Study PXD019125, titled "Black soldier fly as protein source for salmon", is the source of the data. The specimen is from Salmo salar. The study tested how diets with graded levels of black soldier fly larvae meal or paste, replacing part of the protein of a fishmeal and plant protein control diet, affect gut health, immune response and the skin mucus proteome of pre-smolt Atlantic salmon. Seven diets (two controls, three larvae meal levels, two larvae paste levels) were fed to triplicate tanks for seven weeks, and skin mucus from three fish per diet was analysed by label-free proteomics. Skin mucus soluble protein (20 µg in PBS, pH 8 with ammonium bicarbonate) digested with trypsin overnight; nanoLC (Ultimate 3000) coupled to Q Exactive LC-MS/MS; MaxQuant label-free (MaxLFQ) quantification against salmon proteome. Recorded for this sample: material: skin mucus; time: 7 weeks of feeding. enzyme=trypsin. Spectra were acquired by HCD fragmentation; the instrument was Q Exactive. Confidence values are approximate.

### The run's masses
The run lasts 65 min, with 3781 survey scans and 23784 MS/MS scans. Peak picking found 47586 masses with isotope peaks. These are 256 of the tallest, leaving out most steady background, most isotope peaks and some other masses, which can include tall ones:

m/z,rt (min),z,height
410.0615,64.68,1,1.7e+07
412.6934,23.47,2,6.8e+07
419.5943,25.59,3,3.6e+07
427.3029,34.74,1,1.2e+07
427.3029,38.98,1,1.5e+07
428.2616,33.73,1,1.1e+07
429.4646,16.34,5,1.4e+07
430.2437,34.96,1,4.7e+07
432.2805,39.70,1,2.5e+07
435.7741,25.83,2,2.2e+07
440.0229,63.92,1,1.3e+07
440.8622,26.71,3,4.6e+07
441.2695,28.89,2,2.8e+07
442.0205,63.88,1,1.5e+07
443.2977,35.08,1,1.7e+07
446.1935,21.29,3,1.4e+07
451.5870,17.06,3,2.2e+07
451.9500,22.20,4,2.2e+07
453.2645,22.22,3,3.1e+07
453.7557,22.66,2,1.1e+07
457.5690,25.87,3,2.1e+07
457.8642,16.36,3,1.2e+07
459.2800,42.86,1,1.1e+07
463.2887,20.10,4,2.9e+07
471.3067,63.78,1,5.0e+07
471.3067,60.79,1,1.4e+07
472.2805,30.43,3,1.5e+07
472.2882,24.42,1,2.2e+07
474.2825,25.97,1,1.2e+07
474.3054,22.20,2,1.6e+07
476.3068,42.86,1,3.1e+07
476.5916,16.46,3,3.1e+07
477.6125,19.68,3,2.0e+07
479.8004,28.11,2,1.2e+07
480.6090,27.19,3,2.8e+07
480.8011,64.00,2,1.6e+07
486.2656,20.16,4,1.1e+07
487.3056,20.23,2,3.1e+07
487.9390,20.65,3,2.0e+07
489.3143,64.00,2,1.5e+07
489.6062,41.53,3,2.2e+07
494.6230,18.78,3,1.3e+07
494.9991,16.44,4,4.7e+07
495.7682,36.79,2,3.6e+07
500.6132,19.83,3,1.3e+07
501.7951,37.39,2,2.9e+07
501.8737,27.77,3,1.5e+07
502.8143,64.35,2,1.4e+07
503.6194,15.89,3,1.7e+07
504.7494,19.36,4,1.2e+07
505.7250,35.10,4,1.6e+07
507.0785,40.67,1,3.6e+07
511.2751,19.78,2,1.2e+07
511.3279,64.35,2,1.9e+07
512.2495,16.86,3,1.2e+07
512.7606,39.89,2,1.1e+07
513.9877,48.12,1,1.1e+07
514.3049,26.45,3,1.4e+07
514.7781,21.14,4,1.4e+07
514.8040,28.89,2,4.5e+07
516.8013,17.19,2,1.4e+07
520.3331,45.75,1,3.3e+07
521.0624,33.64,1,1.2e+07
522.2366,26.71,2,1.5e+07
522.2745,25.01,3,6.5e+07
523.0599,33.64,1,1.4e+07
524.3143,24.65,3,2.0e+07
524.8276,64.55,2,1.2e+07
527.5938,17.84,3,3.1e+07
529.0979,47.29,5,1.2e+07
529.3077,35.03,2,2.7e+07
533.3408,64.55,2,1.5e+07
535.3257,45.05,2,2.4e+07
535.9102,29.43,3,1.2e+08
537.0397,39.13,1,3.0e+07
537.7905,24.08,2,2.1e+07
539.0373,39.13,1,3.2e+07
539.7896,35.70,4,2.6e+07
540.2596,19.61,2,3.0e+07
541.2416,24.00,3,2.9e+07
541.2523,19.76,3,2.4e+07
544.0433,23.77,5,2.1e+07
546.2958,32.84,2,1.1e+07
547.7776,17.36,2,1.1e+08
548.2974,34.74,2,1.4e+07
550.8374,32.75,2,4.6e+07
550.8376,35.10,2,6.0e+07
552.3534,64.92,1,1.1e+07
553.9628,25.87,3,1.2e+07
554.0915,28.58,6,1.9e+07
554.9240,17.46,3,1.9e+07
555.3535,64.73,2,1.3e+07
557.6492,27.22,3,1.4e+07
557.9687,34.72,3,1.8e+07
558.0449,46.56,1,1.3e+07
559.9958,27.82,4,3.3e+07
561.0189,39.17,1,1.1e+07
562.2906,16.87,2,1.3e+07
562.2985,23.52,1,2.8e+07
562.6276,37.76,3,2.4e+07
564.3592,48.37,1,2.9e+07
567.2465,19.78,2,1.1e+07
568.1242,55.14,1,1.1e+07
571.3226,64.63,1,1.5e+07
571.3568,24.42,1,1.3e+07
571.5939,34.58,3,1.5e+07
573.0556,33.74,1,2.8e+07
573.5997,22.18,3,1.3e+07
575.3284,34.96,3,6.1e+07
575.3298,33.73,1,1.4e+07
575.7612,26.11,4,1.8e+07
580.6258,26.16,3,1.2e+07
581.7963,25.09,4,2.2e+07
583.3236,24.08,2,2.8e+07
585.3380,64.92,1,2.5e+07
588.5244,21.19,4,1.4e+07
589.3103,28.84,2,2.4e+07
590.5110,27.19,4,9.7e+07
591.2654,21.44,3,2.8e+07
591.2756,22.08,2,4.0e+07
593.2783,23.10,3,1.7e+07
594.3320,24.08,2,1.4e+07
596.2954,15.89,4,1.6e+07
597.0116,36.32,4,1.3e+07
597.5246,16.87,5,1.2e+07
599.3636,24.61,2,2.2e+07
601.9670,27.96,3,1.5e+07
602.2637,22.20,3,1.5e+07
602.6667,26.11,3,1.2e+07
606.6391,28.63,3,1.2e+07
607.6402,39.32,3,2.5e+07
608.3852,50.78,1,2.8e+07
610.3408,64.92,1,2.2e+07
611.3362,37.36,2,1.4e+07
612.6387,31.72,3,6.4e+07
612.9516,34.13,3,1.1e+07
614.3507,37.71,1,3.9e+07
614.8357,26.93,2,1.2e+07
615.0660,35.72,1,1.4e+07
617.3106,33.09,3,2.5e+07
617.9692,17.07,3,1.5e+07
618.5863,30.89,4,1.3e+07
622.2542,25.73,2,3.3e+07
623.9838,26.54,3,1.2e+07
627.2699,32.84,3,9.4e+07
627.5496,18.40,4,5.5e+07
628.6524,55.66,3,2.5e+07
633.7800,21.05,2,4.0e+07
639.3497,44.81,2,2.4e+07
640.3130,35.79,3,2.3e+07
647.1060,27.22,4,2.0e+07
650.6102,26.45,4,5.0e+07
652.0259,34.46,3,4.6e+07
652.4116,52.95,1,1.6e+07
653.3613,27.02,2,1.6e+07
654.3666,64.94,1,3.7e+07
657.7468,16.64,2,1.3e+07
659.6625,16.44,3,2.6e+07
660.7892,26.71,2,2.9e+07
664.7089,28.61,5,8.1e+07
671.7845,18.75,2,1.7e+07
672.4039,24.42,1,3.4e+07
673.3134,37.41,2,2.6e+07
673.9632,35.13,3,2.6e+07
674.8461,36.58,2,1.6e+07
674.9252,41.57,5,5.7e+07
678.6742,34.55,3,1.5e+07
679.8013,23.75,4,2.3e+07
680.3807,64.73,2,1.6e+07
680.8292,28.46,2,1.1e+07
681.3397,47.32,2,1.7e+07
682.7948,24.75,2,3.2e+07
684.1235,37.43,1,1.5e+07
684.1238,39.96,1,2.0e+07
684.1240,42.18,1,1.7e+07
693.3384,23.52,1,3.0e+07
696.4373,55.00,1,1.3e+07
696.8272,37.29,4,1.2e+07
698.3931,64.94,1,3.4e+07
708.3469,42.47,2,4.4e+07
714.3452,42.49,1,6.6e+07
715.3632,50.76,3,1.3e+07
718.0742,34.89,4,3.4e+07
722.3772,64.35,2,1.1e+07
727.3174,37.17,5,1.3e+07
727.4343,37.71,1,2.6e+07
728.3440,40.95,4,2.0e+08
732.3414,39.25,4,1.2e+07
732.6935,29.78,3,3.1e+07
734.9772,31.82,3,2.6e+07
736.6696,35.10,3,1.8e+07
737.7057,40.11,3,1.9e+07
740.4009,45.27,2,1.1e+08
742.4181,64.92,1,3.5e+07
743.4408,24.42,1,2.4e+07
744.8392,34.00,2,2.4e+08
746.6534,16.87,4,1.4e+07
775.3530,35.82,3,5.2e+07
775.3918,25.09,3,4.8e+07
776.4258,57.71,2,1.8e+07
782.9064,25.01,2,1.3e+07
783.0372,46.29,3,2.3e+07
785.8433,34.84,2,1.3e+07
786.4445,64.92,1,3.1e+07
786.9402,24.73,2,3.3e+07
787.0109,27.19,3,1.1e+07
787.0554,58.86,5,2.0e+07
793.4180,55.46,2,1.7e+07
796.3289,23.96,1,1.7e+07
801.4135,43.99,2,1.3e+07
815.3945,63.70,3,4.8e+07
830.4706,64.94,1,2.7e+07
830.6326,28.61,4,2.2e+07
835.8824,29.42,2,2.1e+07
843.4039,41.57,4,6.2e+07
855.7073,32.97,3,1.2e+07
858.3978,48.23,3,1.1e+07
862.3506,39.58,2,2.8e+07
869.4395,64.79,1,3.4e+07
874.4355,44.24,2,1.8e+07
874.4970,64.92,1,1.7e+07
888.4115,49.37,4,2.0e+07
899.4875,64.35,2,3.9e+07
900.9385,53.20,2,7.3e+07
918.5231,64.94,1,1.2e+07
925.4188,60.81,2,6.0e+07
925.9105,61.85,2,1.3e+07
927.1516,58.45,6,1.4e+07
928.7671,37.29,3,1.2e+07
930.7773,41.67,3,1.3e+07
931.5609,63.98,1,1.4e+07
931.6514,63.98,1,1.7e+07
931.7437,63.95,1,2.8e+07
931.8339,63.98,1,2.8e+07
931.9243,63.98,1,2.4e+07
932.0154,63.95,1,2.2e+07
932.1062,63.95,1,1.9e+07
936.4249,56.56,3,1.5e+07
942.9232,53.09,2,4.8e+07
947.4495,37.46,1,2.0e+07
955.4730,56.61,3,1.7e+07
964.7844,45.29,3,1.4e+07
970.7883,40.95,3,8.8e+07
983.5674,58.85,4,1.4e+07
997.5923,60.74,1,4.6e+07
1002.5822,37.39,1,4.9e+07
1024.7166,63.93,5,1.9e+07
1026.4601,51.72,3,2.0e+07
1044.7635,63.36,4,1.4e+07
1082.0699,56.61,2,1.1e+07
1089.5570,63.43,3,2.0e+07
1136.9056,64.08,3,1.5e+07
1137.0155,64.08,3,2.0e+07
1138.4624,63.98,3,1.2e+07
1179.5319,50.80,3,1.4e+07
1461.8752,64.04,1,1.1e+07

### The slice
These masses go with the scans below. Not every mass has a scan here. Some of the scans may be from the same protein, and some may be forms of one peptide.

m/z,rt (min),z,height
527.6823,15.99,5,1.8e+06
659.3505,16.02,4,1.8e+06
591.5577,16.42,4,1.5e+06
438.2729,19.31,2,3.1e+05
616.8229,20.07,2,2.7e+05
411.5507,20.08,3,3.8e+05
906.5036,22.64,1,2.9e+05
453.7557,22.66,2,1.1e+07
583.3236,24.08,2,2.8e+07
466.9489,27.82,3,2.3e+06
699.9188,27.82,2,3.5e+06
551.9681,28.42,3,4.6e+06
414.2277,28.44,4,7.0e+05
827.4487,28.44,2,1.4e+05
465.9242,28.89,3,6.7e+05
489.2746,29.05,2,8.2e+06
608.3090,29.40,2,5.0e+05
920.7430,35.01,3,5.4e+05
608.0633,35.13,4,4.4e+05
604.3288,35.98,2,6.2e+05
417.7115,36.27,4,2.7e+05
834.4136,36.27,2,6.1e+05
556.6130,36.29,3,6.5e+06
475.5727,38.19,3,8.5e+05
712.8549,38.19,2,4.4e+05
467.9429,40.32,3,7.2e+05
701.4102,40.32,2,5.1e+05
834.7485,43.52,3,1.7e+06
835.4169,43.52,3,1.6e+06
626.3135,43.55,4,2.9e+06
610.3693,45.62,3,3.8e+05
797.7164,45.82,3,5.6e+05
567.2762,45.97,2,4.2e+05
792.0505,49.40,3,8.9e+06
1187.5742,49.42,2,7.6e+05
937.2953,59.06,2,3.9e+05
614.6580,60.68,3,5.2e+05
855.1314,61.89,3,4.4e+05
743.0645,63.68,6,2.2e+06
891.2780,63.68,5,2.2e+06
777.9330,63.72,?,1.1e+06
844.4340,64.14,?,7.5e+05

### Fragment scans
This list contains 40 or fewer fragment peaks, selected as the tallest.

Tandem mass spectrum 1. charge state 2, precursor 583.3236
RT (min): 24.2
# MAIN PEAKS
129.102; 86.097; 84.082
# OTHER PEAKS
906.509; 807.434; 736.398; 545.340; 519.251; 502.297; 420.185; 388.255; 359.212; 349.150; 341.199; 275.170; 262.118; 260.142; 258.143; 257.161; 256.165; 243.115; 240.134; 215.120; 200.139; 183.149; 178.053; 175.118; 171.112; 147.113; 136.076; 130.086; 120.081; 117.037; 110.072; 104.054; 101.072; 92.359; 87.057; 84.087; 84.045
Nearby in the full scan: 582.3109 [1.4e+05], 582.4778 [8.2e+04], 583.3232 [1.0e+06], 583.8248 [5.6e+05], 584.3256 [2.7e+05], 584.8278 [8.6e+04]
What each peak is:
147.113 → y1+
275.170 → y2+
388.255 → y3+
502.297 → y4+
736.398 → y6+
807.434 → y7+
906.509 → y8+
260.142 → b2+
359.212 → b3+
129.102 → y1-H2O+
130.086 → y1-NH3+
257.161 → y2-H2O+
258.143 → y2-NH3+
243.115 → b2-NH3+
341.199 → b3-H2O+
349.150 → internal SFN
420.185 → internal ASFN
84.045 → imm Q-NH3
84.082 → imm K-NH3
86.097 → imm L/I
87.057 → imm N
101.072 → imm Q
104.054 → imm M
120.081 → imm F
Ranked matches:
  MKVASFNIQK (prob. 99%)
Protein: Deoxyribonuclease (LOC106599407, A0ABM3DRJ2)

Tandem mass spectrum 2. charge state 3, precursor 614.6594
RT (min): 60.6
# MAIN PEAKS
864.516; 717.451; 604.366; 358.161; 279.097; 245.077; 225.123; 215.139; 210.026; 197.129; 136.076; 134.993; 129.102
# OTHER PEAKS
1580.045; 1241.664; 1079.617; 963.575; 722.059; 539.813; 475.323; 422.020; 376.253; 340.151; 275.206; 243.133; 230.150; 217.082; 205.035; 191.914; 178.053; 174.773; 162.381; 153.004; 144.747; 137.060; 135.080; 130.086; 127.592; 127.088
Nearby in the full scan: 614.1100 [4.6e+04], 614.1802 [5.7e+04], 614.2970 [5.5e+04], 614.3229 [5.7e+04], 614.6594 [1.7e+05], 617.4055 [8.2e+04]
What each peak is:
275.206 → y2+
376.253 → y3+
475.323 → y4+
604.366 → y5+
717.451 → y6+
864.516 → y7+
963.575 → y8+
539.813 → y9++
1241.664 → y10+
243.133 → b2+
358.161 → b3+
129.102 → y1-H2O+
130.086 → y1-NH3+
225.123 → b2-H2O+
340.151 → b3-H2O+
215.139 → a2+
217.082 → internal DE-CO
230.150 → internal TK
245.077 → internal DE
279.097 → internal YD
136.076 → imm Y
Ranked matches:
  ELDELYDVFLEVTKK isolated at M+1 (prob. 99%)
Protein: Deoxyribonuclease (LOC106599407, A0ABM3DRJ2)

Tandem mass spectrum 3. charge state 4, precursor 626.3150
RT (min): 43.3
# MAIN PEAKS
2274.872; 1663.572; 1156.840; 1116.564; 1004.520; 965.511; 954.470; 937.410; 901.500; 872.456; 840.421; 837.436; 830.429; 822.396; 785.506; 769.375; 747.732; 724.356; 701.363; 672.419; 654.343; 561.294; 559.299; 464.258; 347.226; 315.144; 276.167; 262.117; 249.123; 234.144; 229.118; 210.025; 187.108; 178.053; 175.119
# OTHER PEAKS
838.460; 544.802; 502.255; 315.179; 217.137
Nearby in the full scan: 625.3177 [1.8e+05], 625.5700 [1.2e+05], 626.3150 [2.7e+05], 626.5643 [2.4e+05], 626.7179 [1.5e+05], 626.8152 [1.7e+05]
What each peak is:
234.144 → y2+
347.226 → y3+
654.343 → y6+
769.375 → y7+
840.421 → y8+
954.470 → y9+
315.179 → b2+
872.456 → b7+
502.255 → b8++
701.363 → b12++
822.396 → y8-H2O+
937.410 → y9-NH3+
Ranked matches:
  KWKTDNVMILGDFNADGSYLSK (prob. 90%)
Protein: Deoxyribonuclease (LOC106599407, A0ABM3DRJ2)

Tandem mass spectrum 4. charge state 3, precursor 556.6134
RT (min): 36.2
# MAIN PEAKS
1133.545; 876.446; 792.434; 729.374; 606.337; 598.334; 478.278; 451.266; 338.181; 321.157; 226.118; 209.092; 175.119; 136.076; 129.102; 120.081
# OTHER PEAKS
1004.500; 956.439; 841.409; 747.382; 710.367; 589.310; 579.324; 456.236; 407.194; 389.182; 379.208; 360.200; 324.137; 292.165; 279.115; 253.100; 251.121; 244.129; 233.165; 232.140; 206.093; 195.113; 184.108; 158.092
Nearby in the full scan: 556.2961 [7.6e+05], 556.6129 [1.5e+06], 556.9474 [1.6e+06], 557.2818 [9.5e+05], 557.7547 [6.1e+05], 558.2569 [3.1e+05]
What each peak is:
175.119 → y1+
338.181 → y2+
451.266 → y3+
598.334 → y4+
729.374 → y5+
876.446 → y6+
1004.500 → y7+
1133.545 → y8+
244.129 → b2+
407.194 → b3+
158.092 → y1-NH3+
321.157 → y2-NH3+
226.118 → b2-H2O+
389.182 → b3-H2O+
251.121 → internal FM-CO
279.115 → internal FM
292.165 → internal KY
120.081 → imm F
136.076 → imm Y
Ranked matches:
  DKYKEQFMFLYR (prob. 98%)
Protein: Deoxyribonuclease (LOC106599407, A0ABM3DRJ2)

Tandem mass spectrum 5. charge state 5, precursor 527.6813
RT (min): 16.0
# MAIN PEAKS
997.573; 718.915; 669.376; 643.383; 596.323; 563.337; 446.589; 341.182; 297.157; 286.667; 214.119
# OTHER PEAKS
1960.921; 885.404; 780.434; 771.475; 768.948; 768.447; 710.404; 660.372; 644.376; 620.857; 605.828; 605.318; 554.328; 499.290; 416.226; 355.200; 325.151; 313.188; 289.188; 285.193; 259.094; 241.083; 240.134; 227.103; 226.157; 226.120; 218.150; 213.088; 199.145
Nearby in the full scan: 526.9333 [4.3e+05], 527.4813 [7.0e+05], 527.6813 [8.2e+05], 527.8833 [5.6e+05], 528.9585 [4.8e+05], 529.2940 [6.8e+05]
What each peak is:
218.150 → y2+
289.188 → y3+
643.383 → y6+
771.475 → y7+
997.573 → y9+
499.290 → y9++
563.337 → y10++
620.857 → y11++
669.376 → y12++
446.589 → y12+++
718.915 → y13++
768.447 → y14++
885.404 → b8+
313.188 → y6-H2O++
554.328 → y10-H2O++
660.372 → y12-H2O++
710.404 → y13-NH3++
199.145 → internal VV
213.088 → internal PD
214.119 → internal GGV
226.157 → internal KP
227.103 → internal PE
241.083 → internal EE-H2O
259.094 → internal EE
341.182 → internal PDK
355.200 → internal KPE
768.948 → y14++ iso1
Ranked matches:
  NTKGPEEEGGVVVPDKPEKPEKAAK isolated at M+1 (prob. 90%)
Protein: 40S ribosomal protein S25 (rps25, B5DGJ2)

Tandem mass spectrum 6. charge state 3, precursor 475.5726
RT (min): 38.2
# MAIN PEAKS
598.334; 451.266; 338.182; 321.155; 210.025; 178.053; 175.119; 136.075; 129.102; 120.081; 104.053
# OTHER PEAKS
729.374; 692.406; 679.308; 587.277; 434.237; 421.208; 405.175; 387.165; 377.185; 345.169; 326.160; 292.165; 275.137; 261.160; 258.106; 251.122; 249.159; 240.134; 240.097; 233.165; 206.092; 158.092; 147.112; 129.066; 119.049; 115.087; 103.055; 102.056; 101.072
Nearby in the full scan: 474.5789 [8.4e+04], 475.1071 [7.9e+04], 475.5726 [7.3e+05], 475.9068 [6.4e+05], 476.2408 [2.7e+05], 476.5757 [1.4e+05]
Relative to scan 4, the neutral mass is about 243.12 Da lighter. The peaks in common include that scan's y1+, y2+, y3+, y4+ and y5+.
What each peak is:
175.119 → y1+
338.182 → y2+
451.266 → y3+
598.334 → y4+
729.374 → y5+
292.165 → b2+
421.208 → b3+
275.137 → b4++
158.092 → y1-NH3+
321.155 → y2-NH3+
434.237 → y3-NH3+
679.308 → b5-NH3+
233.165 → internal FL-CO
240.097 → internal EQ-H2O
258.106 → internal EQ
261.160 → internal FL
387.165 → internal EQF-H2O
405.175 → internal EQF
101.072 → imm Q
102.056 → imm E
104.053 → imm M
120.081 → imm F
136.075 → imm Y
Ranked matches:
  YKEQFMFLYR (prob. 99%)
Protein: Deoxyribonuclease (LOC106599407, A0ABM3DRJ2)

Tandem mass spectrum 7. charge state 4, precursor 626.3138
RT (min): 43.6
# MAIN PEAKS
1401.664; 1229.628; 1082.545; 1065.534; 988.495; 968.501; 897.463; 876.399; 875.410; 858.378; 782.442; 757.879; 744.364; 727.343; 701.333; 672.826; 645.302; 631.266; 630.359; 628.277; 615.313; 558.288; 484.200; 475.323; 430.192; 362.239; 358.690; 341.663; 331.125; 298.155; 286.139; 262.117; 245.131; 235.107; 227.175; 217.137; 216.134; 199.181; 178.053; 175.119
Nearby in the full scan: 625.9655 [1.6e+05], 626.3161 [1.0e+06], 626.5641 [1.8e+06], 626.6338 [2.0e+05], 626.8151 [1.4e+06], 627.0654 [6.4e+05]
What each peak is:
362.239 → y3+
475.323 → y4+
782.442 → y7+
897.463 → y8+
968.501 → y9+
1082.545 → y10+
1229.628 → y11+
615.313 → y11++
672.826 → y12++
1401.664 → y13+
701.333 → y13++
757.879 → y14++
645.302 → b5+
744.364 → b6+
875.410 → b7+
988.495 → b8+
1065.534 → y10-NH3+
298.155 → b2-NH3+
628.277 → b5-NH3+
727.343 → b6-NH3+
858.378 → b7-NH3+
199.181 → internal IL-CO
216.134 → internal SK
217.137 → internal MI-CO
227.175 → internal IL
245.131 → internal MI
262.117 → internal FN
286.139 → internal LGD
331.125 → internal TDN
430.192 → internal TDNV
Ranked matches:
  WKTDNVMILGDFNADGSYLSKK (prob. 99%)
Protein: Deoxyribonuclease (LOC106599407, A0ABM3DRJ2)

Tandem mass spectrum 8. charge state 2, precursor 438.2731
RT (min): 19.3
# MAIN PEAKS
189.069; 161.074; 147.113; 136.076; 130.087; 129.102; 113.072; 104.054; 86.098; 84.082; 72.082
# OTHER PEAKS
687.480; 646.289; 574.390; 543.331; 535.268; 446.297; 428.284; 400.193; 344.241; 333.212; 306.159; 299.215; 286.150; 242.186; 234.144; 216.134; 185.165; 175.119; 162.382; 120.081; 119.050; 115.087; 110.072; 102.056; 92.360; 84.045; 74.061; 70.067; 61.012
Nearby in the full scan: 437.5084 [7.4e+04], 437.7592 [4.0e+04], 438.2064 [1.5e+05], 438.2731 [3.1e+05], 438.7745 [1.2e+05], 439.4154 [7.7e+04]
What each peak is:
147.113 → y1+
234.144 → y2+
333.212 → y3+
446.297 → y4+
574.390 → y5+
687.480 → y6+
344.241 → y6++
189.069 → b2+
543.331 → b5+
129.102 → y1-H2O+
130.087 → y1-NH3+
216.134 → y2-H2O+
428.284 → y4-H2O+
161.074 → a2+
72.082 → imm V
84.082 → imm K-NH3
86.098 → imm L/I
104.054 → imm M
Ranked matches:
  GMIKLVSK (prob. 99%)
Protein: 40S ribosomal protein S25 (rps25, B5DGJ2)

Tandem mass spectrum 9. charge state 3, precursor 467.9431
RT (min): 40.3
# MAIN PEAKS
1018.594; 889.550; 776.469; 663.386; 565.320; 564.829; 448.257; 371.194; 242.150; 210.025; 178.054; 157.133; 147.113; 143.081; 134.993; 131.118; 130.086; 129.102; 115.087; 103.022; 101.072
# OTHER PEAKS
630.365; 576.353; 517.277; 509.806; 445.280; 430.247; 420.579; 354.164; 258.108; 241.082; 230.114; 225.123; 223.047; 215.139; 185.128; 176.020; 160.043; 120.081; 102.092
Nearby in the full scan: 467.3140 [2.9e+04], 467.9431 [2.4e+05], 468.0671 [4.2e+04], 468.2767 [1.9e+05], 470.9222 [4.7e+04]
What each peak is:
147.113 → y1+
448.257 → y4+
576.353 → y5+
663.386 → y6+
776.469 → y7+
889.550 → y8+
445.280 → y8++
1018.594 → y9+
509.806 → y9++
630.365 → y11++
143.081 → b2+
129.102 → y1-H2O+
130.086 → y1-NH3+
430.247 → y4-H2O+
564.829 → y10-H2O++
565.320 → y10-NH3++
115.087 → a2+
157.133 → internal AL-CO
185.128 → internal AL
230.114 → internal QE-CO
242.150 → internal LQ
258.108 → internal QE
371.194 → internal LQE
101.072 → imm Q
Ranked matches:
  AALQELLSKGMIK (prob. 99%)
Protein: 40S ribosomal protein S25 (rps25, B5DGJ2)

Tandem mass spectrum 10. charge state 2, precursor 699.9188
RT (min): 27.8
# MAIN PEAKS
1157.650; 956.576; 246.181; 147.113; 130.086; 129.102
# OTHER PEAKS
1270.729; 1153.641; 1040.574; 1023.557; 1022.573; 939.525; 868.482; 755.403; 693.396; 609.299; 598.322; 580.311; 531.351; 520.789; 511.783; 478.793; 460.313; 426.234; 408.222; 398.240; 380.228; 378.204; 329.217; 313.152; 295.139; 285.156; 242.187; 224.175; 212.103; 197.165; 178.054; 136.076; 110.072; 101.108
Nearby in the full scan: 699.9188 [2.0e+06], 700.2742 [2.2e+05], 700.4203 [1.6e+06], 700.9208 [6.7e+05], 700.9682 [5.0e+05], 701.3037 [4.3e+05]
What each peak is:
147.113 → y1+
246.181 → y2+
460.313 → y4+
531.351 → y5+
956.576 → y9+
478.793 → y9++
1157.650 → y11+
1270.729 → y12+
242.187 → b2+
329.217 → b3+
755.403 → b7+
378.204 → b7++
868.482 → b8+
939.525 → b9+
1040.574 → b10+
520.789 → b10++
1153.641 → b11+
129.102 → y1-H2O+
130.086 → y1-NH3+
224.175 → b2-H2O+
426.234 → b4-NH3+
1022.573 → b10-H2O+
1023.557 → b10-NH3+
511.783 → b10-H2O++
101.108 → a1+
212.103 → internal NP
295.139 → internal PNT-H2O
313.152 → internal PNT
598.322 → internal PNTLAT
Ranked matches:
  KLSNPNTLATLVK (prob. 99%)
Protein: Deoxyribonuclease (LOC106599407, A0ABM3DRJ2)

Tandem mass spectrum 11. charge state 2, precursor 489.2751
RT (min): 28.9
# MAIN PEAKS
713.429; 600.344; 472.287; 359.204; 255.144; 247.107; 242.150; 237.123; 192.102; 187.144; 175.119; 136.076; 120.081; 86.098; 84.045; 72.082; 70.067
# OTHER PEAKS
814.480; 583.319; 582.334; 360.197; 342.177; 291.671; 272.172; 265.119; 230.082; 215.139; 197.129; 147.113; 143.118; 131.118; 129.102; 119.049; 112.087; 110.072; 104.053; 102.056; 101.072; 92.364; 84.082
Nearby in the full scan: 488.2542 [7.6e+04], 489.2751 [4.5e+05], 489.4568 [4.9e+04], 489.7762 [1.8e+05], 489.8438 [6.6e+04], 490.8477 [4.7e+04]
What each peak is:
175.119 → y1+
272.172 → y2+
359.204 → y3+
472.287 → y4+
600.344 → y5+
713.429 → y6+
814.480 → y7+
265.119 → b2+
255.144 → y2-NH3+
342.177 → y3-NH3+
582.334 → y5-H2O+
583.319 → y5-NH3+
291.671 → y5-H2O++
247.107 → b2-H2O+
360.197 → b3-H2O+
237.123 → a2+
187.144 → internal TL-CO
197.129 → internal TL-H2O
215.139 → internal TL
242.150 → internal LQ
70.067 → imm P
84.045 → imm Q-NH3
86.098 → imm L/I
101.072 → imm Q
112.087 → imm R-NH3
136.076 → imm Y
Ranked matches:
  YTLQISPR (prob. 99%)
Protein: a variant or close relative of Deoxyribonuclease (LOC106599407, A0ABM3DRJ2)

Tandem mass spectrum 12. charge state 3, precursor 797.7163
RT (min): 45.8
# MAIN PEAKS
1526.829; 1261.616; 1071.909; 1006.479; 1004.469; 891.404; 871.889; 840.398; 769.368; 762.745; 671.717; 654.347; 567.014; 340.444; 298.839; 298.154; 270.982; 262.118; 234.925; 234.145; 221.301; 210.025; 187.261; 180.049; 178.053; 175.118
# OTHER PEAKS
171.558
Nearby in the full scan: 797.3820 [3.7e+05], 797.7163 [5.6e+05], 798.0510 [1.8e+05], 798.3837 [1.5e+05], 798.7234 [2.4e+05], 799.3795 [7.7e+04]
What each peak is:
234.145 → y2+
654.347 → y6+
769.368 → y7+
840.398 → y8+
891.404 → b7+
1004.469 → b8+
298.154 → b2-NH3+
Ranked matches:
  WKTDNVM(+15.99)ILGDFNADGSYLSK isolated at M+1 (prob. 90%)
Protein: Deoxyribonuclease (LOC106599407, A0ABM3DRJ2)

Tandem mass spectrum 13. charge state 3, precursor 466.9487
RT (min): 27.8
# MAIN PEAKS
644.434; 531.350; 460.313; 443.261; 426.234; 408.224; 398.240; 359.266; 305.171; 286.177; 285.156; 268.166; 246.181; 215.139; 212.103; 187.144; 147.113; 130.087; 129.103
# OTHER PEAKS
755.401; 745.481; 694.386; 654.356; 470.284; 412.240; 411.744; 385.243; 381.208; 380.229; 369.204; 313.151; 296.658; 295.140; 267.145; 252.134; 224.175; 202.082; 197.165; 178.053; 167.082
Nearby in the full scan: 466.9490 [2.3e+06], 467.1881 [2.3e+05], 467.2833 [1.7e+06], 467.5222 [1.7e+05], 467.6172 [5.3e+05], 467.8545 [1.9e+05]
Same neutral mass as scan 10, in a different charge state and at about the same time. Recurring here: scan 10's b7+, y1+, y2+, y4+ and y5+.
What each peak is:
147.113 → y1+
246.181 → y2+
359.266 → y3+
460.313 → y4+
531.350 → y5+
644.434 → y6+
745.481 → y7+
443.261 → b4+
654.356 → b6+
755.401 → b7+
129.103 → y1-H2O+
130.087 → y1-NH3+
470.284 → y9-NH3++
224.175 → b2-H2O+
426.234 → b4-NH3+
369.204 → b7-H2O++
187.144 → internal TL-CO
202.082 → internal SN
212.103 → internal NP
215.139 → internal TL
268.166 → internal TLA-H2O
286.177 → internal TLA
295.140 → internal PNT-H2O
313.151 → internal PNT
385.243 → internal ATLV
Ranked matches:
  KLSNPNTLATLVK (prob. 99%)
Protein: Deoxyribonuclease (LOC106599407, A0ABM3DRJ2)

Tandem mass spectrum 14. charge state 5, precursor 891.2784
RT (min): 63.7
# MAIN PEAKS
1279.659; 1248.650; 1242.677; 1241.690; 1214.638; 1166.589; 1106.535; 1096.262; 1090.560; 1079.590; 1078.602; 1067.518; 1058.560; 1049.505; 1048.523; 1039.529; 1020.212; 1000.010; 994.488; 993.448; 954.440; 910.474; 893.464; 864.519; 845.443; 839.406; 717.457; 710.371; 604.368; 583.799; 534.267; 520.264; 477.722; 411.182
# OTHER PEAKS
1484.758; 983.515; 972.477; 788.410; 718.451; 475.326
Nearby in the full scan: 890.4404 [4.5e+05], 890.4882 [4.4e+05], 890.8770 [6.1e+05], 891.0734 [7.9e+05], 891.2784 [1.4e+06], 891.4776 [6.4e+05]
What each peak is:
475.326 → y4+
604.368 → y5+
717.457 → y6+
864.519 → y7+
1078.602 → y9+
1241.690 → y10+
1248.650 → y21++
1020.212 → y26+++
411.182 → b3+
710.371 → b6+
839.406 → b7+
954.440 → b8+
477.722 → b8++
1067.518 → b9+
534.267 → b9++
1166.589 → b10+
583.799 → b10++
1279.659 → b11+
1049.505 → b9-H2O+
1039.529 → a9+
Ranked matches:
  C(+57.02)LHSVLEDLVLIPVHTKPEDSVKELDELYDVFLEVTKK isolated at M+2 (prob. 90%)
Protein: Deoxyribonuclease (LOC106599407, A0ABM3DRJ2)

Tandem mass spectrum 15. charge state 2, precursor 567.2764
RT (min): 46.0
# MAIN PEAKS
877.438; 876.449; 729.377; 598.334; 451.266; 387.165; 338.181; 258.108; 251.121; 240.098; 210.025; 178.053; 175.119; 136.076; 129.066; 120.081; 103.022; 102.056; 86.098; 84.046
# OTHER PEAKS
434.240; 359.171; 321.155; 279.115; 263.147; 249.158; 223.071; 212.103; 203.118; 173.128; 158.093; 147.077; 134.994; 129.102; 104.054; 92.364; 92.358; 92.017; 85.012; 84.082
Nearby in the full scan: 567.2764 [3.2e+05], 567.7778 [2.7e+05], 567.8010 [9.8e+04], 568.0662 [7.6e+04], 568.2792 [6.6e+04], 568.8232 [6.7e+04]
Against scan 6, the neutral mass is about 291.16 Da lighter. Recurring here: that scan's y1+, y2+, y3+, y4+ and y5+.
What each peak is:
175.119 → y1+
338.181 → y2+
451.266 → y3+
598.334 → y4+
729.377 → y5+
876.449 → y6+
258.108 → b2+
158.093 → y1-NH3+
321.155 → y2-NH3+
434.240 → y3-NH3+
240.098 → b2-H2O+
387.165 → b3-H2O+
102.056 → a1+
251.121 → internal FM-CO
279.115 → internal FM
84.046 → imm E-H2O
86.098 → imm L/I
104.054 → imm M
120.081 → imm F
136.076 → imm Y
Ranked matches:
  EQFMFLYR (prob. 99%)
Protein: Deoxyribonuclease (LOC106599407, A0ABM3DRJ2)

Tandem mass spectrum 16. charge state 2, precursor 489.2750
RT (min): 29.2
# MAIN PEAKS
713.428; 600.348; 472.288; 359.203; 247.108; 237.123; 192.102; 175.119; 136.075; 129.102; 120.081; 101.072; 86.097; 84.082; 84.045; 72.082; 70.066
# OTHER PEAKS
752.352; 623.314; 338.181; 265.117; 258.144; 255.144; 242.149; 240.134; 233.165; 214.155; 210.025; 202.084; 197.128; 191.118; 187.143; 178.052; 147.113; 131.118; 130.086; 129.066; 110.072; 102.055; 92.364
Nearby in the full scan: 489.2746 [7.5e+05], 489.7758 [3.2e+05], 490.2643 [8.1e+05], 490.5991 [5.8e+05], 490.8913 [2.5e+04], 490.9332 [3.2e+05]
The same precursor as scan 11 and at about the same time. Shared peaks include scan 11's b2+, y1+, y3+, y4+, y5+ and y6+.
What each peak is:
175.119 → y1+
359.203 → y3+
472.288 → y4+
600.348 → y5+
713.428 → y6+
265.117 → b2+
255.144 → y2-NH3+
247.108 → b2-H2O+
237.123 → a2+
214.155 → internal LQ-CO
242.149 → internal LQ
70.066 → imm P
84.045 → imm Q-NH3
86.097 → imm L/I
101.072 → imm Q
136.075 → imm Y
Ranked matches:
  YTLQISPR (prob. 99%)
Protein: a variant or close relative of Deoxyribonuclease (LOC106599407, A0ABM3DRJ2)

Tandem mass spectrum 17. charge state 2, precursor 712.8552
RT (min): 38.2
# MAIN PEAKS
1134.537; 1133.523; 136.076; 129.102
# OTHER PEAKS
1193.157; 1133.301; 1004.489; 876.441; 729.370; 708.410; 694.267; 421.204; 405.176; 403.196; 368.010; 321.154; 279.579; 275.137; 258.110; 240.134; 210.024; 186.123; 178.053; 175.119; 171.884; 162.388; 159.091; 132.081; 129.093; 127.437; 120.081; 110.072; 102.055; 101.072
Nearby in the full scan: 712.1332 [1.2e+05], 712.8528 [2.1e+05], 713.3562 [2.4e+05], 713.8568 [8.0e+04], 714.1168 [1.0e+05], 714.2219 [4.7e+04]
Same neutral mass as scan 6, in a different charge state and at about the same time. Recurring here: that scan's b3+, y1+ and y5+.
What each peak is:
175.119 → y1+
729.370 → y5+
876.441 → y6+
1004.489 → y7+
1133.523 → y8+
421.204 → b3+
321.154 → y2-NH3+
275.137 → b2-NH3+
403.196 → b3-H2O+
405.176 → b6-H2O++
101.072 → imm Q
102.055 → imm E
120.081 → imm F
136.076 → imm Y
Ranked matches:
  YKEQFMFLYR (prob. 99%)
Protein: Deoxyribonuclease (LOC106599407, A0ABM3DRJ2)

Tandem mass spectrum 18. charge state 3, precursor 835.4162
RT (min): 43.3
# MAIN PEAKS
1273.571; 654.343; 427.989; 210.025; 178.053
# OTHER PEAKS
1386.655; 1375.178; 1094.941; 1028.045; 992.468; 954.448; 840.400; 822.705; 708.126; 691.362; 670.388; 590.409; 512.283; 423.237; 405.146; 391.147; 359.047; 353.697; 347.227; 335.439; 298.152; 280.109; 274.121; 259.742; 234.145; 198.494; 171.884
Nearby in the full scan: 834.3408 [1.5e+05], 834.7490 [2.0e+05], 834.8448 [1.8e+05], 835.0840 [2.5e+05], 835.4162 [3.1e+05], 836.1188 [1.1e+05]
What each peak is:
234.145 → y2+
347.227 → y3+
654.343 → y6+
840.400 → y8+
954.448 → y9+
1273.571 → y12+
1386.655 → y13+
298.152 → b2-NH3+
Ranked matches:
  KWKTDNVMILGDFNADGSYLSK isolated at M+2 (prob. 85%)
  something else (prob. 15%)
Protein: Deoxyribonuclease (LOC106599407, A0ABM3DRJ2)

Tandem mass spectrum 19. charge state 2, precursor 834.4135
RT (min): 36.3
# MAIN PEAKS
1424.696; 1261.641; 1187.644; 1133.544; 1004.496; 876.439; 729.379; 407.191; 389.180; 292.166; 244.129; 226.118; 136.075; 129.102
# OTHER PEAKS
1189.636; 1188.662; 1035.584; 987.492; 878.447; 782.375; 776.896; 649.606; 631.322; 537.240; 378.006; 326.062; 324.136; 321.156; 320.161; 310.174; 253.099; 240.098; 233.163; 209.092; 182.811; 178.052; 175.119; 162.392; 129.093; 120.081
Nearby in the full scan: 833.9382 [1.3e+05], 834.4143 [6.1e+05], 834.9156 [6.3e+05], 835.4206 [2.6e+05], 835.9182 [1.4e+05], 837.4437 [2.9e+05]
The same neutral mass as scan 4, in a different charge state and at about the same time. Shared peaks include that scan's b2+, b3+, y1+, y5+, y6+, y7+ and y8+.
What each peak is:
175.119 → y1+
729.379 → y5+
876.439 → y6+
1004.496 → y7+
1133.544 → y8+
1261.641 → y9+
631.322 → y9++
1424.696 → y10+
776.896 → y11++
244.129 → b2+
407.191 → b3+
321.156 → y2-NH3+
226.118 → b2-H2O+
389.180 → b3-H2O+
292.166 → internal KY
120.081 → imm F
136.075 → imm Y
Ranked matches:
  DKYKEQFMFLYR (prob. 99%)
Protein: Deoxyribonuclease (LOC106599407, A0ABM3DRJ2)

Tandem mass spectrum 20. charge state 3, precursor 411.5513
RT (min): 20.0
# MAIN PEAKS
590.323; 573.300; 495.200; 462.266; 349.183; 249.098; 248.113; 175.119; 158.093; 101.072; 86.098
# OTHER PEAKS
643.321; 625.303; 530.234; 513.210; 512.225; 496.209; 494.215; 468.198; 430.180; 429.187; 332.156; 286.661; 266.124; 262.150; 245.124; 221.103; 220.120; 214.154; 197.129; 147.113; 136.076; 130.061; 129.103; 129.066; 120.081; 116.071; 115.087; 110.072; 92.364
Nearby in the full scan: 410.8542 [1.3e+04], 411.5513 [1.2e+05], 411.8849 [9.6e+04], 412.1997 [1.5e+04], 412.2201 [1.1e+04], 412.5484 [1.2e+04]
What each peak is:
175.119 → y1+
262.150 → y2+
349.183 → y3+
462.266 → y4+
590.323 → y5+
266.124 → b2+
429.187 → b3+
530.234 → b4+
643.321 → b5+
158.093 → y1-NH3+
245.124 → y2-NH3+
332.156 → y3-NH3+
573.300 → y5-NH3+
286.661 → y5-H2O++
248.113 → b2-H2O+
249.098 → b2-NH3+
512.225 → b4-H2O+
513.210 → b4-NH3+
625.303 → b5-H2O+
101.072 → a1+
86.098 → imm L/I
110.072 → imm H
136.076 → imm Y
Ranked matches:
  QHYTLQISSR (prob. 99%)
Protein: Deoxyribonuclease (LOC106599407, A0ABM3DRJ2)

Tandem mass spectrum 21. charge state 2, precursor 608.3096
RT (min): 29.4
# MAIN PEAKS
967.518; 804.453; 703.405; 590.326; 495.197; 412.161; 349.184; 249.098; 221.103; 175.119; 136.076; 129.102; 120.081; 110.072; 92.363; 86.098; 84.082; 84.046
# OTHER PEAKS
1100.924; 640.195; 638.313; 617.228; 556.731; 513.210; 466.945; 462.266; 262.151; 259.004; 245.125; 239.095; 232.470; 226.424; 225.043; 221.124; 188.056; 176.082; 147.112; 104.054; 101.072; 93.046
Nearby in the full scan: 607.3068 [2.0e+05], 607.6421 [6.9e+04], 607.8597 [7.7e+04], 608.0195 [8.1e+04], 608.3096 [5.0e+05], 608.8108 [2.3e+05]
Compared with scan 20, this peptide measures about 17.03 Da lighter. Shared peaks include scan 20's y1+, y2+, y3+, y4+ and y5+. Shifted by that mass: that scan's b2+ to 249.098, b3+ to 412.161, b4+ to 513.210.
What each peak is:
175.119 → y1+
262.151 → y2+
349.184 → y3+
462.266 → y4+
590.326 → y5+
703.405 → y6+
804.453 → y7+
967.518 → y8+
249.098 → b2+
412.161 → b3+
513.210 → b4+
245.125 → y2-NH3+
495.197 → b4-H2O+
84.046 → a1+
221.103 → a2+
86.098 → imm L/I
101.072 → imm Q
110.072 → imm H
136.076 → imm Y
Ranked matches:
  (-17.03)-QHYTLQISSR (prob. 99%)
Protein: Deoxyribonuclease (LOC106599407, A0ABM3DRJ2)

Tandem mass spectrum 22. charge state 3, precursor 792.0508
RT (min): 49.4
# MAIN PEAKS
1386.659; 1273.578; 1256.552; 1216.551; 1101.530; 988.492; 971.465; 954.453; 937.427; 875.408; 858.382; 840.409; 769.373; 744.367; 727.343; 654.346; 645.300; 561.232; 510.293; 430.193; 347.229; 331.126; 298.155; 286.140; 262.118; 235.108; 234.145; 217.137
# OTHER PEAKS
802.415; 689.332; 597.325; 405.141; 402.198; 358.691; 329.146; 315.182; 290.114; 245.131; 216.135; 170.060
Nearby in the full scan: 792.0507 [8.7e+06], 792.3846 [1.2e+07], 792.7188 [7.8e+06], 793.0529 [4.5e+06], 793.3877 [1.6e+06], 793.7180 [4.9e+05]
Compared with scan 7, this peptide measures about 128.10 Da lighter. Shared peaks include that scan's b5+, b6+, b7+ and b8+. Shifted by that mass: scan 7's y3+ to 234.145 (y2+ here), y4+ to 347.229 (y3+ here), y7+ to 654.346 (y6+ here), y8+ to 769.373 (y7+ here), y9+ to 840.409 (y8+ here).
What each peak is:
234.145 → y2+
347.229 → y3+
510.293 → y4+
597.325 → y5+
654.346 → y6+
769.373 → y7+
840.409 → y8+
954.453 → y9+
1101.530 → y10+
1216.551 → y11+
1273.578 → y12+
1386.659 → y13+
315.182 → b2+
645.300 → b5+
744.367 → b6+
875.408 → b7+
988.492 → b8+
216.135 → y2-H2O+
937.427 → y9-NH3+
1256.552 → y12-NH3+
298.155 → b2-NH3+
727.343 → b6-NH3+
858.382 → b7-NH3+
971.465 → b8-NH3+
217.137 → internal MI-CO
245.131 → internal MI
262.118 → internal FN
286.140 → internal LGD
329.146 → internal DNV
331.126 → internal TDN
430.193 → internal TDNV
Ranked matches:
  WKTDNVMILGDFNADGSYLSK (prob. 99%)
Protein: Deoxyribonuclease (LOC106599407, A0ABM3DRJ2)

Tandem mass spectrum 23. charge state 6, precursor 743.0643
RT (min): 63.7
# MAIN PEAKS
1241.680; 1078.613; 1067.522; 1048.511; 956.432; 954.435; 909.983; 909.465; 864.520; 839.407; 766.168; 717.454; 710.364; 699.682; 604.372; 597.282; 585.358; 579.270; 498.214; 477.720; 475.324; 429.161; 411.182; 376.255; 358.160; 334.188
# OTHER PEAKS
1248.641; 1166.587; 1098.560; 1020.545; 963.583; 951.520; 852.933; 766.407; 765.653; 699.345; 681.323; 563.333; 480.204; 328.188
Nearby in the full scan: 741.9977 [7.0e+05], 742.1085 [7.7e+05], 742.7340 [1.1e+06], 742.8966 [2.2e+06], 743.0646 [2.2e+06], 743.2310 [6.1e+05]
What each peak is:
376.255 → y3+
475.324 → y4+
604.372 → y5+
717.454 → y6+
864.520 → y7+
963.583 → y8+
1078.613 → y9+
1241.680 → y10+
1248.641 → y21++
411.182 → b3+
498.214 → b4+
597.282 → b5+
710.364 → b6+
839.407 → b7+
954.435 → b8+
477.720 → b8++
1067.522 → b9+
1166.587 → b10+
951.520 → b25+++
480.204 → b4-H2O+
579.270 → b5-H2O+
328.188 → internal DLV
334.188 → internal PVH
358.160 → internal LED
429.161 → internal PEDS
563.333 → internal PVHTK
Ranked matches:
  C(+57.02)LHSVLEDLVLIPVHTKPEDSVKELDELYDVFLEVTKK isolated at M+3 (prob. 90%)
Protein: Deoxyribonuclease (LOC106599407, A0ABM3DRJ2)

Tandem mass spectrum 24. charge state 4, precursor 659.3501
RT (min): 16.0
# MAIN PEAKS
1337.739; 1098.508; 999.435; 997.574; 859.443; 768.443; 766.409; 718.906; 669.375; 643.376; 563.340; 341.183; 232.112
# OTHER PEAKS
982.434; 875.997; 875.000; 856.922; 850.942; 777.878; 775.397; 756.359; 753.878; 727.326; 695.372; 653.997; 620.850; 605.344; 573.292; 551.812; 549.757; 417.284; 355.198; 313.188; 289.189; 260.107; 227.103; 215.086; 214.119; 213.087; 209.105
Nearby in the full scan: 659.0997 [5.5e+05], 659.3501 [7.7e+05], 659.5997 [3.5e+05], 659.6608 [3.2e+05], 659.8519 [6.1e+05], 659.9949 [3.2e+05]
What each peak is:
289.189 → y3+
417.284 → y4+
643.376 → y6+
997.574 → y9+
563.340 → y10++
620.850 → y11++
1337.739 → y12+
669.375 → y12++
718.906 → y13++
768.443 → y14++
875.000 → y17++
756.359 → b7+
999.435 → b10+
1098.508 → b11+
549.757 → b11++
313.188 → y6-H2O++
213.087 → internal PD
214.119 → internal GGV
227.103 → internal PE
341.183 → internal PDK
355.198 → internal KPE
695.372 → internal PDKPEK
Ranked matches:
  NTKGPEEEGGVVVPDKPEKPEKAAK isolated at M+1 (prob. 99%)
Protein: 40S ribosomal protein S25 (rps25, B5DGJ2)

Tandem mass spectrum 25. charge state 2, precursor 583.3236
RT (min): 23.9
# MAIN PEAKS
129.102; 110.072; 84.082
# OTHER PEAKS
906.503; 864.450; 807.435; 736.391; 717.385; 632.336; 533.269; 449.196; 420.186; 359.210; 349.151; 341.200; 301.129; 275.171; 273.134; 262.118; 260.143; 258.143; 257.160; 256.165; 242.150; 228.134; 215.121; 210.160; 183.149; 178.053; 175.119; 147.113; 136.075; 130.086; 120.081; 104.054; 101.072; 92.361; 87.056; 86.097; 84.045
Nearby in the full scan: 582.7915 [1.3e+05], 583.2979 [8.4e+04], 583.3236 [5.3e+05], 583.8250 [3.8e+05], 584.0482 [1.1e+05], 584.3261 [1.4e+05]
The same precursor as scan 1 and at about the same time. Shared peaks include that scan's b2+, b3+, y1+, y2+, y6+, y7+ and y8+.
What each peak is:
147.113 → y1+
275.171 → y2+
736.391 → y6+
807.435 → y7+
906.503 → y8+
260.143 → b2+
359.210 → b3+
129.102 → y1-H2O+
130.086 → y1-NH3+
257.160 → y2-H2O+
258.143 → y2-NH3+
632.336 → y5-NH3+
341.200 → b3-H2O+
349.151 → internal SFN
420.186 → internal ASFN
84.045 → imm Q-NH3
84.082 → imm K-NH3
86.097 → imm L/I
87.056 → imm N
101.072 → imm Q
104.054 → imm M
120.081 → imm F
Ranked matches:
  MKVASFNIQK (prob. 99%)
Protein: Deoxyribonuclease (LOC106599407, A0ABM3DRJ2)

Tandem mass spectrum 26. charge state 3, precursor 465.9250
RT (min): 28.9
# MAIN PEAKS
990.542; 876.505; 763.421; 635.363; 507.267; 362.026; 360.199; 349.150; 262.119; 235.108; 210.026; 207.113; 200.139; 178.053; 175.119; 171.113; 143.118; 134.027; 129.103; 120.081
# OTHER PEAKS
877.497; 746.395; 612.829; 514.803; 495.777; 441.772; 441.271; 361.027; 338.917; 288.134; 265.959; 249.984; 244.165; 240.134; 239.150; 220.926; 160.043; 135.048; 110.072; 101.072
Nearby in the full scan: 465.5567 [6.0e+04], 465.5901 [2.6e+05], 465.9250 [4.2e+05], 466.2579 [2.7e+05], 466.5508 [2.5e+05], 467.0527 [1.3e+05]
What each peak is:
175.119 → y1+
360.199 → y3+
507.267 → y4+
635.363 → y5+
763.421 → y6+
876.505 → y7+
990.542 → y8+
495.777 → y8++
612.829 → y10++
171.113 → b2+
746.395 → y6-NH3+
240.134 → b3-H2O+
143.118 → a2+
207.113 → internal SF-CO
235.108 → internal SF
262.119 → internal FN
349.150 → internal SFN
101.072 → imm Q
120.081 → imm F
Ranked matches:
  VASFNIQKFGQR isolated at M+1 (prob. 99%)
Protein: Deoxyribonuclease (LOC106599407, A0ABM3DRJ2)

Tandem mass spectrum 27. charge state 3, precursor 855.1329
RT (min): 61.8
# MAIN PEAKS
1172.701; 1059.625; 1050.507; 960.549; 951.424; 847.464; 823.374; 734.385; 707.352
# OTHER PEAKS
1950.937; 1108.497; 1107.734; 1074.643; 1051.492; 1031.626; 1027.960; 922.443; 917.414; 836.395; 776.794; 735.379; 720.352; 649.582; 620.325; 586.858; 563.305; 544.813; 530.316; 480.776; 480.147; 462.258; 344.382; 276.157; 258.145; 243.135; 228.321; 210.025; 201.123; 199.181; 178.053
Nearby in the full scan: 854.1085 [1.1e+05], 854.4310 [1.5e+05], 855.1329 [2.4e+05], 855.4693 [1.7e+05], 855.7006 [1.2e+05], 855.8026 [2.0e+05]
What each peak is:
276.157 → y2+
462.258 → y4+
563.305 → y5+
620.325 → y6+
707.352 → y7+
836.395 → y8+
951.424 → y9+
1050.507 → y10+
734.385 → b6+
847.464 → b7+
960.549 → b8+
480.776 → b8++
1059.625 → b9+
530.316 → b9++
1172.701 → b10+
586.858 → b10++
258.145 → y2-H2O+
1031.626 → a9+
243.135 → internal LE
Ranked matches:
  IVSRYDIIVILEVVDESGTSVEK (prob. 99%)
Protein: a variant or close relative of Deoxyribonuclease (LOC106599407, A0ABM3DRJ2)

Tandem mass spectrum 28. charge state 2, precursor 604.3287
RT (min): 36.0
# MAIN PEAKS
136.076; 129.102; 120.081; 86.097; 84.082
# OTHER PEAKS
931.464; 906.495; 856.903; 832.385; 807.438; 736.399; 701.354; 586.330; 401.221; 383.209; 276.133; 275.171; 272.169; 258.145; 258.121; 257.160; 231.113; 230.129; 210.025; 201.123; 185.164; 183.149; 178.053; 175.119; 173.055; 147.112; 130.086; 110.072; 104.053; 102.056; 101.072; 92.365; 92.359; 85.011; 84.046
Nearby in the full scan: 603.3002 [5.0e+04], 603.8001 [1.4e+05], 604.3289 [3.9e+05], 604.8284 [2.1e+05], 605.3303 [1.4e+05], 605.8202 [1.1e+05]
Against scan 1, the neutral mass is about 42.01 Da heavier. Recurring here: that scan's y1+, y2+, y6+, y7+ and y8+. Moved by the same mass: that scan's b3+ to 401.221.
What each peak is:
147.112 → y1+
275.171 → y2+
736.399 → y6+
807.438 → y7+
906.495 → y8+
401.221 → b3+
129.102 → y1-H2O+
130.086 → y1-NH3+
257.160 → y2-H2O+
258.145 → y2-NH3+
383.209 → b3-H2O+
84.046 → imm Q-NH3
84.082 → imm K-NH3
86.097 → imm L/I
101.072 → imm Q
104.053 → imm M
120.081 → imm F
Ranked matches:
  (+42.01)-MKVASFNIQK (prob. 99%)
Protein: Deoxyribonuclease (LOC106599407, A0ABM3DRJ2)

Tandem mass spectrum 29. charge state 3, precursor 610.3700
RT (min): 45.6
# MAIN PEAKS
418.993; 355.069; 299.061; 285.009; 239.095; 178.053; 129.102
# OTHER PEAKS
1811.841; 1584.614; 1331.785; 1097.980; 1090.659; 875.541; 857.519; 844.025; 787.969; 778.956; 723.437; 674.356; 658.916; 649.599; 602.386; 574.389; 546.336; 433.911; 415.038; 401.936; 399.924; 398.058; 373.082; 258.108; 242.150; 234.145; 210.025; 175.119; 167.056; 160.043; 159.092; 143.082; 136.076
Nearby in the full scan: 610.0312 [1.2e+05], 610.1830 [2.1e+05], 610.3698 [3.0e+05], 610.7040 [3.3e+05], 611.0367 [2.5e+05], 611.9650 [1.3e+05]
Compared with scan 9, this peptide measures about 427.28 Da heavier. The peaks in common include that scan's b2+. Shifted by that mass, divided by the ion's charge: scan 9's y1+ to 574.389 (y5+ here), y4+ to 875.541 (y8+ here), y6+ to 1090.659 (y10+ here), y8++ to 658.916 (y12++ here), y9++ to 723.437 (y13++ here).
What each peak is:
234.145 → y2+
574.389 → y5+
875.541 → y8+
1090.659 → y10+
602.386 → y11++
658.916 → y12++
723.437 → y13++
844.025 → y15++
143.082 → b2+
129.102 → y1-H2O+
857.519 → y8-H2O+
778.956 → y14-NH3++
Ranked matches:
  AALQELLSKGMIKLVSK (prob. 99%)
Protein: 40S ribosomal protein S25 (rps25, B5DGJ2)

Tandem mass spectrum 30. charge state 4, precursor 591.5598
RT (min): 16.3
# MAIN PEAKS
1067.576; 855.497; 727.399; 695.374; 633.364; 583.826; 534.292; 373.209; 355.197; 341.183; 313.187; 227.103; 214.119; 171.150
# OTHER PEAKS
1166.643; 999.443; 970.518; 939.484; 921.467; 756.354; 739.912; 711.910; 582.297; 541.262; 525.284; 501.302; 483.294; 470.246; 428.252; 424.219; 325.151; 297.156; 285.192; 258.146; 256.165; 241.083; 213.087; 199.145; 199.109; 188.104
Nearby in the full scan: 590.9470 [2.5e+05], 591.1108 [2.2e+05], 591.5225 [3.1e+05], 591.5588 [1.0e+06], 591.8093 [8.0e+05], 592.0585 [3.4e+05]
What each peak is:
373.209 → y3+
501.302 → y4+
727.399 → y6+
855.497 → y7+
428.252 → y7++
970.518 → y8+
1067.576 → y9+
534.292 → y9++
1166.643 → y10+
583.826 → y10++
633.364 → y11++
739.912 → y14++
756.354 → b7+
999.443 → b10+
258.146 → y2-H2O+
355.197 → y3-H2O+
483.294 → y4-H2O+
525.284 → y9-H2O++
188.104 → a2+
171.150 → internal VV-CO
199.109 → internal PE-CO
199.145 → internal VV
213.087 → internal PD
214.119 → internal GGV
227.103 → internal PE
256.165 → internal GVV
313.187 → internal GGVV
341.183 → internal PDK
695.374 → internal PDKPEK
Ranked matches:
  NTKGPEEEGGVVVPDKPEKPEK (prob. 99%)
Protein: 40S ribosomal protein S25 (rps25, B5DGJ2)

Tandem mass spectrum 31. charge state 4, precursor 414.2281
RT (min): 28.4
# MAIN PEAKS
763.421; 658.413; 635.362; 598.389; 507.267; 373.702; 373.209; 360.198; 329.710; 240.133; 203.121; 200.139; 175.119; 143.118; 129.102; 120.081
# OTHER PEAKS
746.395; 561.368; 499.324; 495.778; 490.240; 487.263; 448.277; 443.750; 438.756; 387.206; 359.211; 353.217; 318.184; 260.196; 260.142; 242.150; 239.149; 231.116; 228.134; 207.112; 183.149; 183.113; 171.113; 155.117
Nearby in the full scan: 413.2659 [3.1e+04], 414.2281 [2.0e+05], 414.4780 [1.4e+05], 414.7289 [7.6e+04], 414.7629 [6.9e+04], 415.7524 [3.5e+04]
Compared with scan 1, this peptide measures about 488.25 Da heavier. The peaks in common include that scan's b2+ and b3+. Shifted by that mass: scan 1's y1+ to 635.362 (y5+ here), y2+ to 763.421 (y6+ here).
What each peak is:
175.119 → y1+
360.198 → y3+
507.267 → y4+
635.362 → y5+
318.184 → y5++
763.421 → y6+
438.756 → y7++
495.778 → y8++
260.142 → b2+
359.211 → b3+
490.240 → y4-NH3+
746.395 → y6-NH3+
373.702 → y6-NH3++
487.263 → y8-NH3++
207.112 → b4-NH3++
143.118 → internal VA-CO
171.113 → internal VA
200.139 → internal NI-CO
228.134 → internal NI
242.150 → internal IQ
120.081 → imm F
Ranked matches:
  MKVASFNIQKFGQR (prob. 99%)
Protein: Deoxyribonuclease (LOC106599407, A0ABM3DRJ2)

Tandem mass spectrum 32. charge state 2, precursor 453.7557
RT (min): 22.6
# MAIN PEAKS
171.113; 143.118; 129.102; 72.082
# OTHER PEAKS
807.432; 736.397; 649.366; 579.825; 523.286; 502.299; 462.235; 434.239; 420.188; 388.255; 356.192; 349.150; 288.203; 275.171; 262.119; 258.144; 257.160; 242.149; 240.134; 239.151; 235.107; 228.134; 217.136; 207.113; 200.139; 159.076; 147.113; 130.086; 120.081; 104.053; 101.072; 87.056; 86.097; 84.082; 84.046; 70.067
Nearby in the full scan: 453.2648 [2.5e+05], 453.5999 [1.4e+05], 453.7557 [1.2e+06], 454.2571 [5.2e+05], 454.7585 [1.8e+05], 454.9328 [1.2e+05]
Against scan 1, the neutral mass is about 259.14 Da lighter. The peaks in common include scan 1's y1+, y2+, y3+, y4+, y6+ and y7+.
What each peak is:
147.113 → y1+
275.171 → y2+
388.255 → y3+
502.299 → y4+
649.366 → y5+
736.397 → y6+
807.432 → y7+
171.113 → b2+
258.144 → b3+
129.102 → y1-H2O+
130.086 → y1-NH3+
257.160 → y2-H2O+
240.134 → b3-H2O+
143.118 → a2+
159.076 → internal AS
200.139 → internal NI-CO
207.113 → internal SF-CO
228.134 → internal NI
235.107 → internal SF
242.149 → internal IQ
262.119 → internal FN
349.150 → internal SFN
356.192 → internal NIQ
420.188 → internal ASFN
462.235 → internal SFNI
72.082 → imm V
84.046 → imm Q-NH3
84.082 → imm K-NH3
86.097 → imm L/I
87.056 → imm N
101.072 → imm Q
120.081 → imm F
Ranked matches:
  VASFNIQK (prob. 99%)
Protein: Deoxyribonuclease (LOC106599407, A0ABM3DRJ2)

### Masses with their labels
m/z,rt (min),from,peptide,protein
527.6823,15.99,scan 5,NTKGPEEEGGVVVPDKPEKPEKAAK isolated at M+1,rps25
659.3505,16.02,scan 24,NTKGPEEEGGVVVPDKPEKPEKAAK isolated at M+1,rps25
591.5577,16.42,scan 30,NTKGPEEEGGVVVPDKPEKPEK,rps25
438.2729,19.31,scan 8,GMIKLVSK,rps25
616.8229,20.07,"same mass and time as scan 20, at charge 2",QHYTLQISSR,Deoxyribonuclease (A0ABM3DRJ2)
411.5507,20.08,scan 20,QHYTLQISSR,Deoxyribonuclease (A0ABM3DRJ2)
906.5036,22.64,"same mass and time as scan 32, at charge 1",VASFNIQK,Deoxyribonuclease (A0ABM3DRJ2)
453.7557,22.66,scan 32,VASFNIQK,Deoxyribonuclease (A0ABM3DRJ2)
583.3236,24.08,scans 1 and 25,MKVASFNIQK,Deoxyribonuclease (A0ABM3DRJ2)
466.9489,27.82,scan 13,KLSNPNTLATLVK,Deoxyribonuclease (A0ABM3DRJ2)
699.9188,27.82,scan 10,KLSNPNTLATLVK,Deoxyribonuclease (A0ABM3DRJ2)
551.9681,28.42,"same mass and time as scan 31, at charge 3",MKVASFNIQKFGQR,Deoxyribonuclease (A0ABM3DRJ2)
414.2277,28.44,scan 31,MKVASFNIQKFGQR,Deoxyribonuclease (A0ABM3DRJ2)
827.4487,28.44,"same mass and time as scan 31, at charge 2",MKVASFNIQKFGQR,Deoxyribonuclease (A0ABM3DRJ2)
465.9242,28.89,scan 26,VASFNIQKFGQR isolated at M+1,Deoxyribonuclease (A0ABM3DRJ2)
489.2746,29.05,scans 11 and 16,YTLQISPR,a variant or close relative of Deoxyribonuclease (A0ABM3DRJ2)
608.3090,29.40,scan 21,(-17.03)-QHYTLQISSR,Deoxyribonuclease (A0ABM3DRJ2)
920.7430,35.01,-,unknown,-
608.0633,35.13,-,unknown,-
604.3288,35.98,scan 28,(+42.01)-MKVASFNIQK,Deoxyribonuclease (A0ABM3DRJ2)
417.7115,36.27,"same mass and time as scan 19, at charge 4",DKYKEQFMFLYR,Deoxyribonuclease (A0ABM3DRJ2)
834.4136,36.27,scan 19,DKYKEQFMFLYR,Deoxyribonuclease (A0ABM3DRJ2)
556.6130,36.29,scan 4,DKYKEQFMFLYR,Deoxyribonuclease (A0ABM3DRJ2)
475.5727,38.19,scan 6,YKEQFMFLYR,Deoxyribonuclease (A0ABM3DRJ2)
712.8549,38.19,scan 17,YKEQFMFLYR,Deoxyribonuclease (A0ABM3DRJ2)
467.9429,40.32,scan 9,AALQELLSKGMIK,rps25
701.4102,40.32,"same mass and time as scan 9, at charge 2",AALQELLSKGMIK,rps25
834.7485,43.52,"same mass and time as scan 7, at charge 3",WKTDNVMILGDFNADGSYLSKK,Deoxyribonuclease (A0ABM3DRJ2)
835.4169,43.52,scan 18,KWKTDNVMILGDFNADGSYLSK isolated at M+2,Deoxyribonuclease (A0ABM3DRJ2)
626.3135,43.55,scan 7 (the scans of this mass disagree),WKTDNVMILGDFNADGSYLSKK,Deoxyribonuclease (A0ABM3DRJ2)
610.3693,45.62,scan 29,AALQELLSKGMIKLVSK,rps25
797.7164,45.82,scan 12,WKTDNVM(+15.99)ILGDFNADGSYLSK isolated at M+1,Deoxyribonuclease (A0ABM3DRJ2)
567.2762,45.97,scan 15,EQFMFLYR,Deoxyribonuclease (A0ABM3DRJ2)
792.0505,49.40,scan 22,WKTDNVMILGDFNADGSYLSK,Deoxyribonuclease (A0ABM3DRJ2)
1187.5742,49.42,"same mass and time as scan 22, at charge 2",WKTDNVMILGDFNADGSYLSK,Deoxyribonuclease (A0ABM3DRJ2)
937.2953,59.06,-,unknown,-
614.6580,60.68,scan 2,ELDELYDVFLEVTKK isolated at M+1,Deoxyribonuclease (A0ABM3DRJ2)
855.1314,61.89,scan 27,IVSRYDIIVILEVVDESGTSVEK,a variant or close relative of Deoxyribonuclease (A0ABM3DRJ2)
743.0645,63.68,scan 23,C(+57.02)LHSVLEDLVLIPVHTKPEDSVKELDELYDVFLEVTKK isolated at M+3,Deoxyribonuclease (A0ABM3DRJ2)
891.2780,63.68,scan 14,C(+57.02)LHSVLEDLVLIPVHTKPEDSVKELDELYDVFLEVTKK isolated at M+2,Deoxyribonuclease (A0ABM3DRJ2)
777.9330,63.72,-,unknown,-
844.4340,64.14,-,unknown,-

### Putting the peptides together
- Scans 1, 2, 3, 4, 6, 7, 10, 11, 12, 13, 14, 15, 16, 17, 18, 19, 20, 21, 22, 23, 25, 26, 27, 28, 31 and 32: 16 peptides of Deoxyribonuclease (LOC106599407, A0ABM3DRJ2) or of its close relatives.
- Scans 5, 8, 9, 24, 29 and 30: 5 peptides of 40S ribosomal protein S25 (rps25, B5DGJ2). These scans cover residues 86-102 and 112-136 of its 146 residues.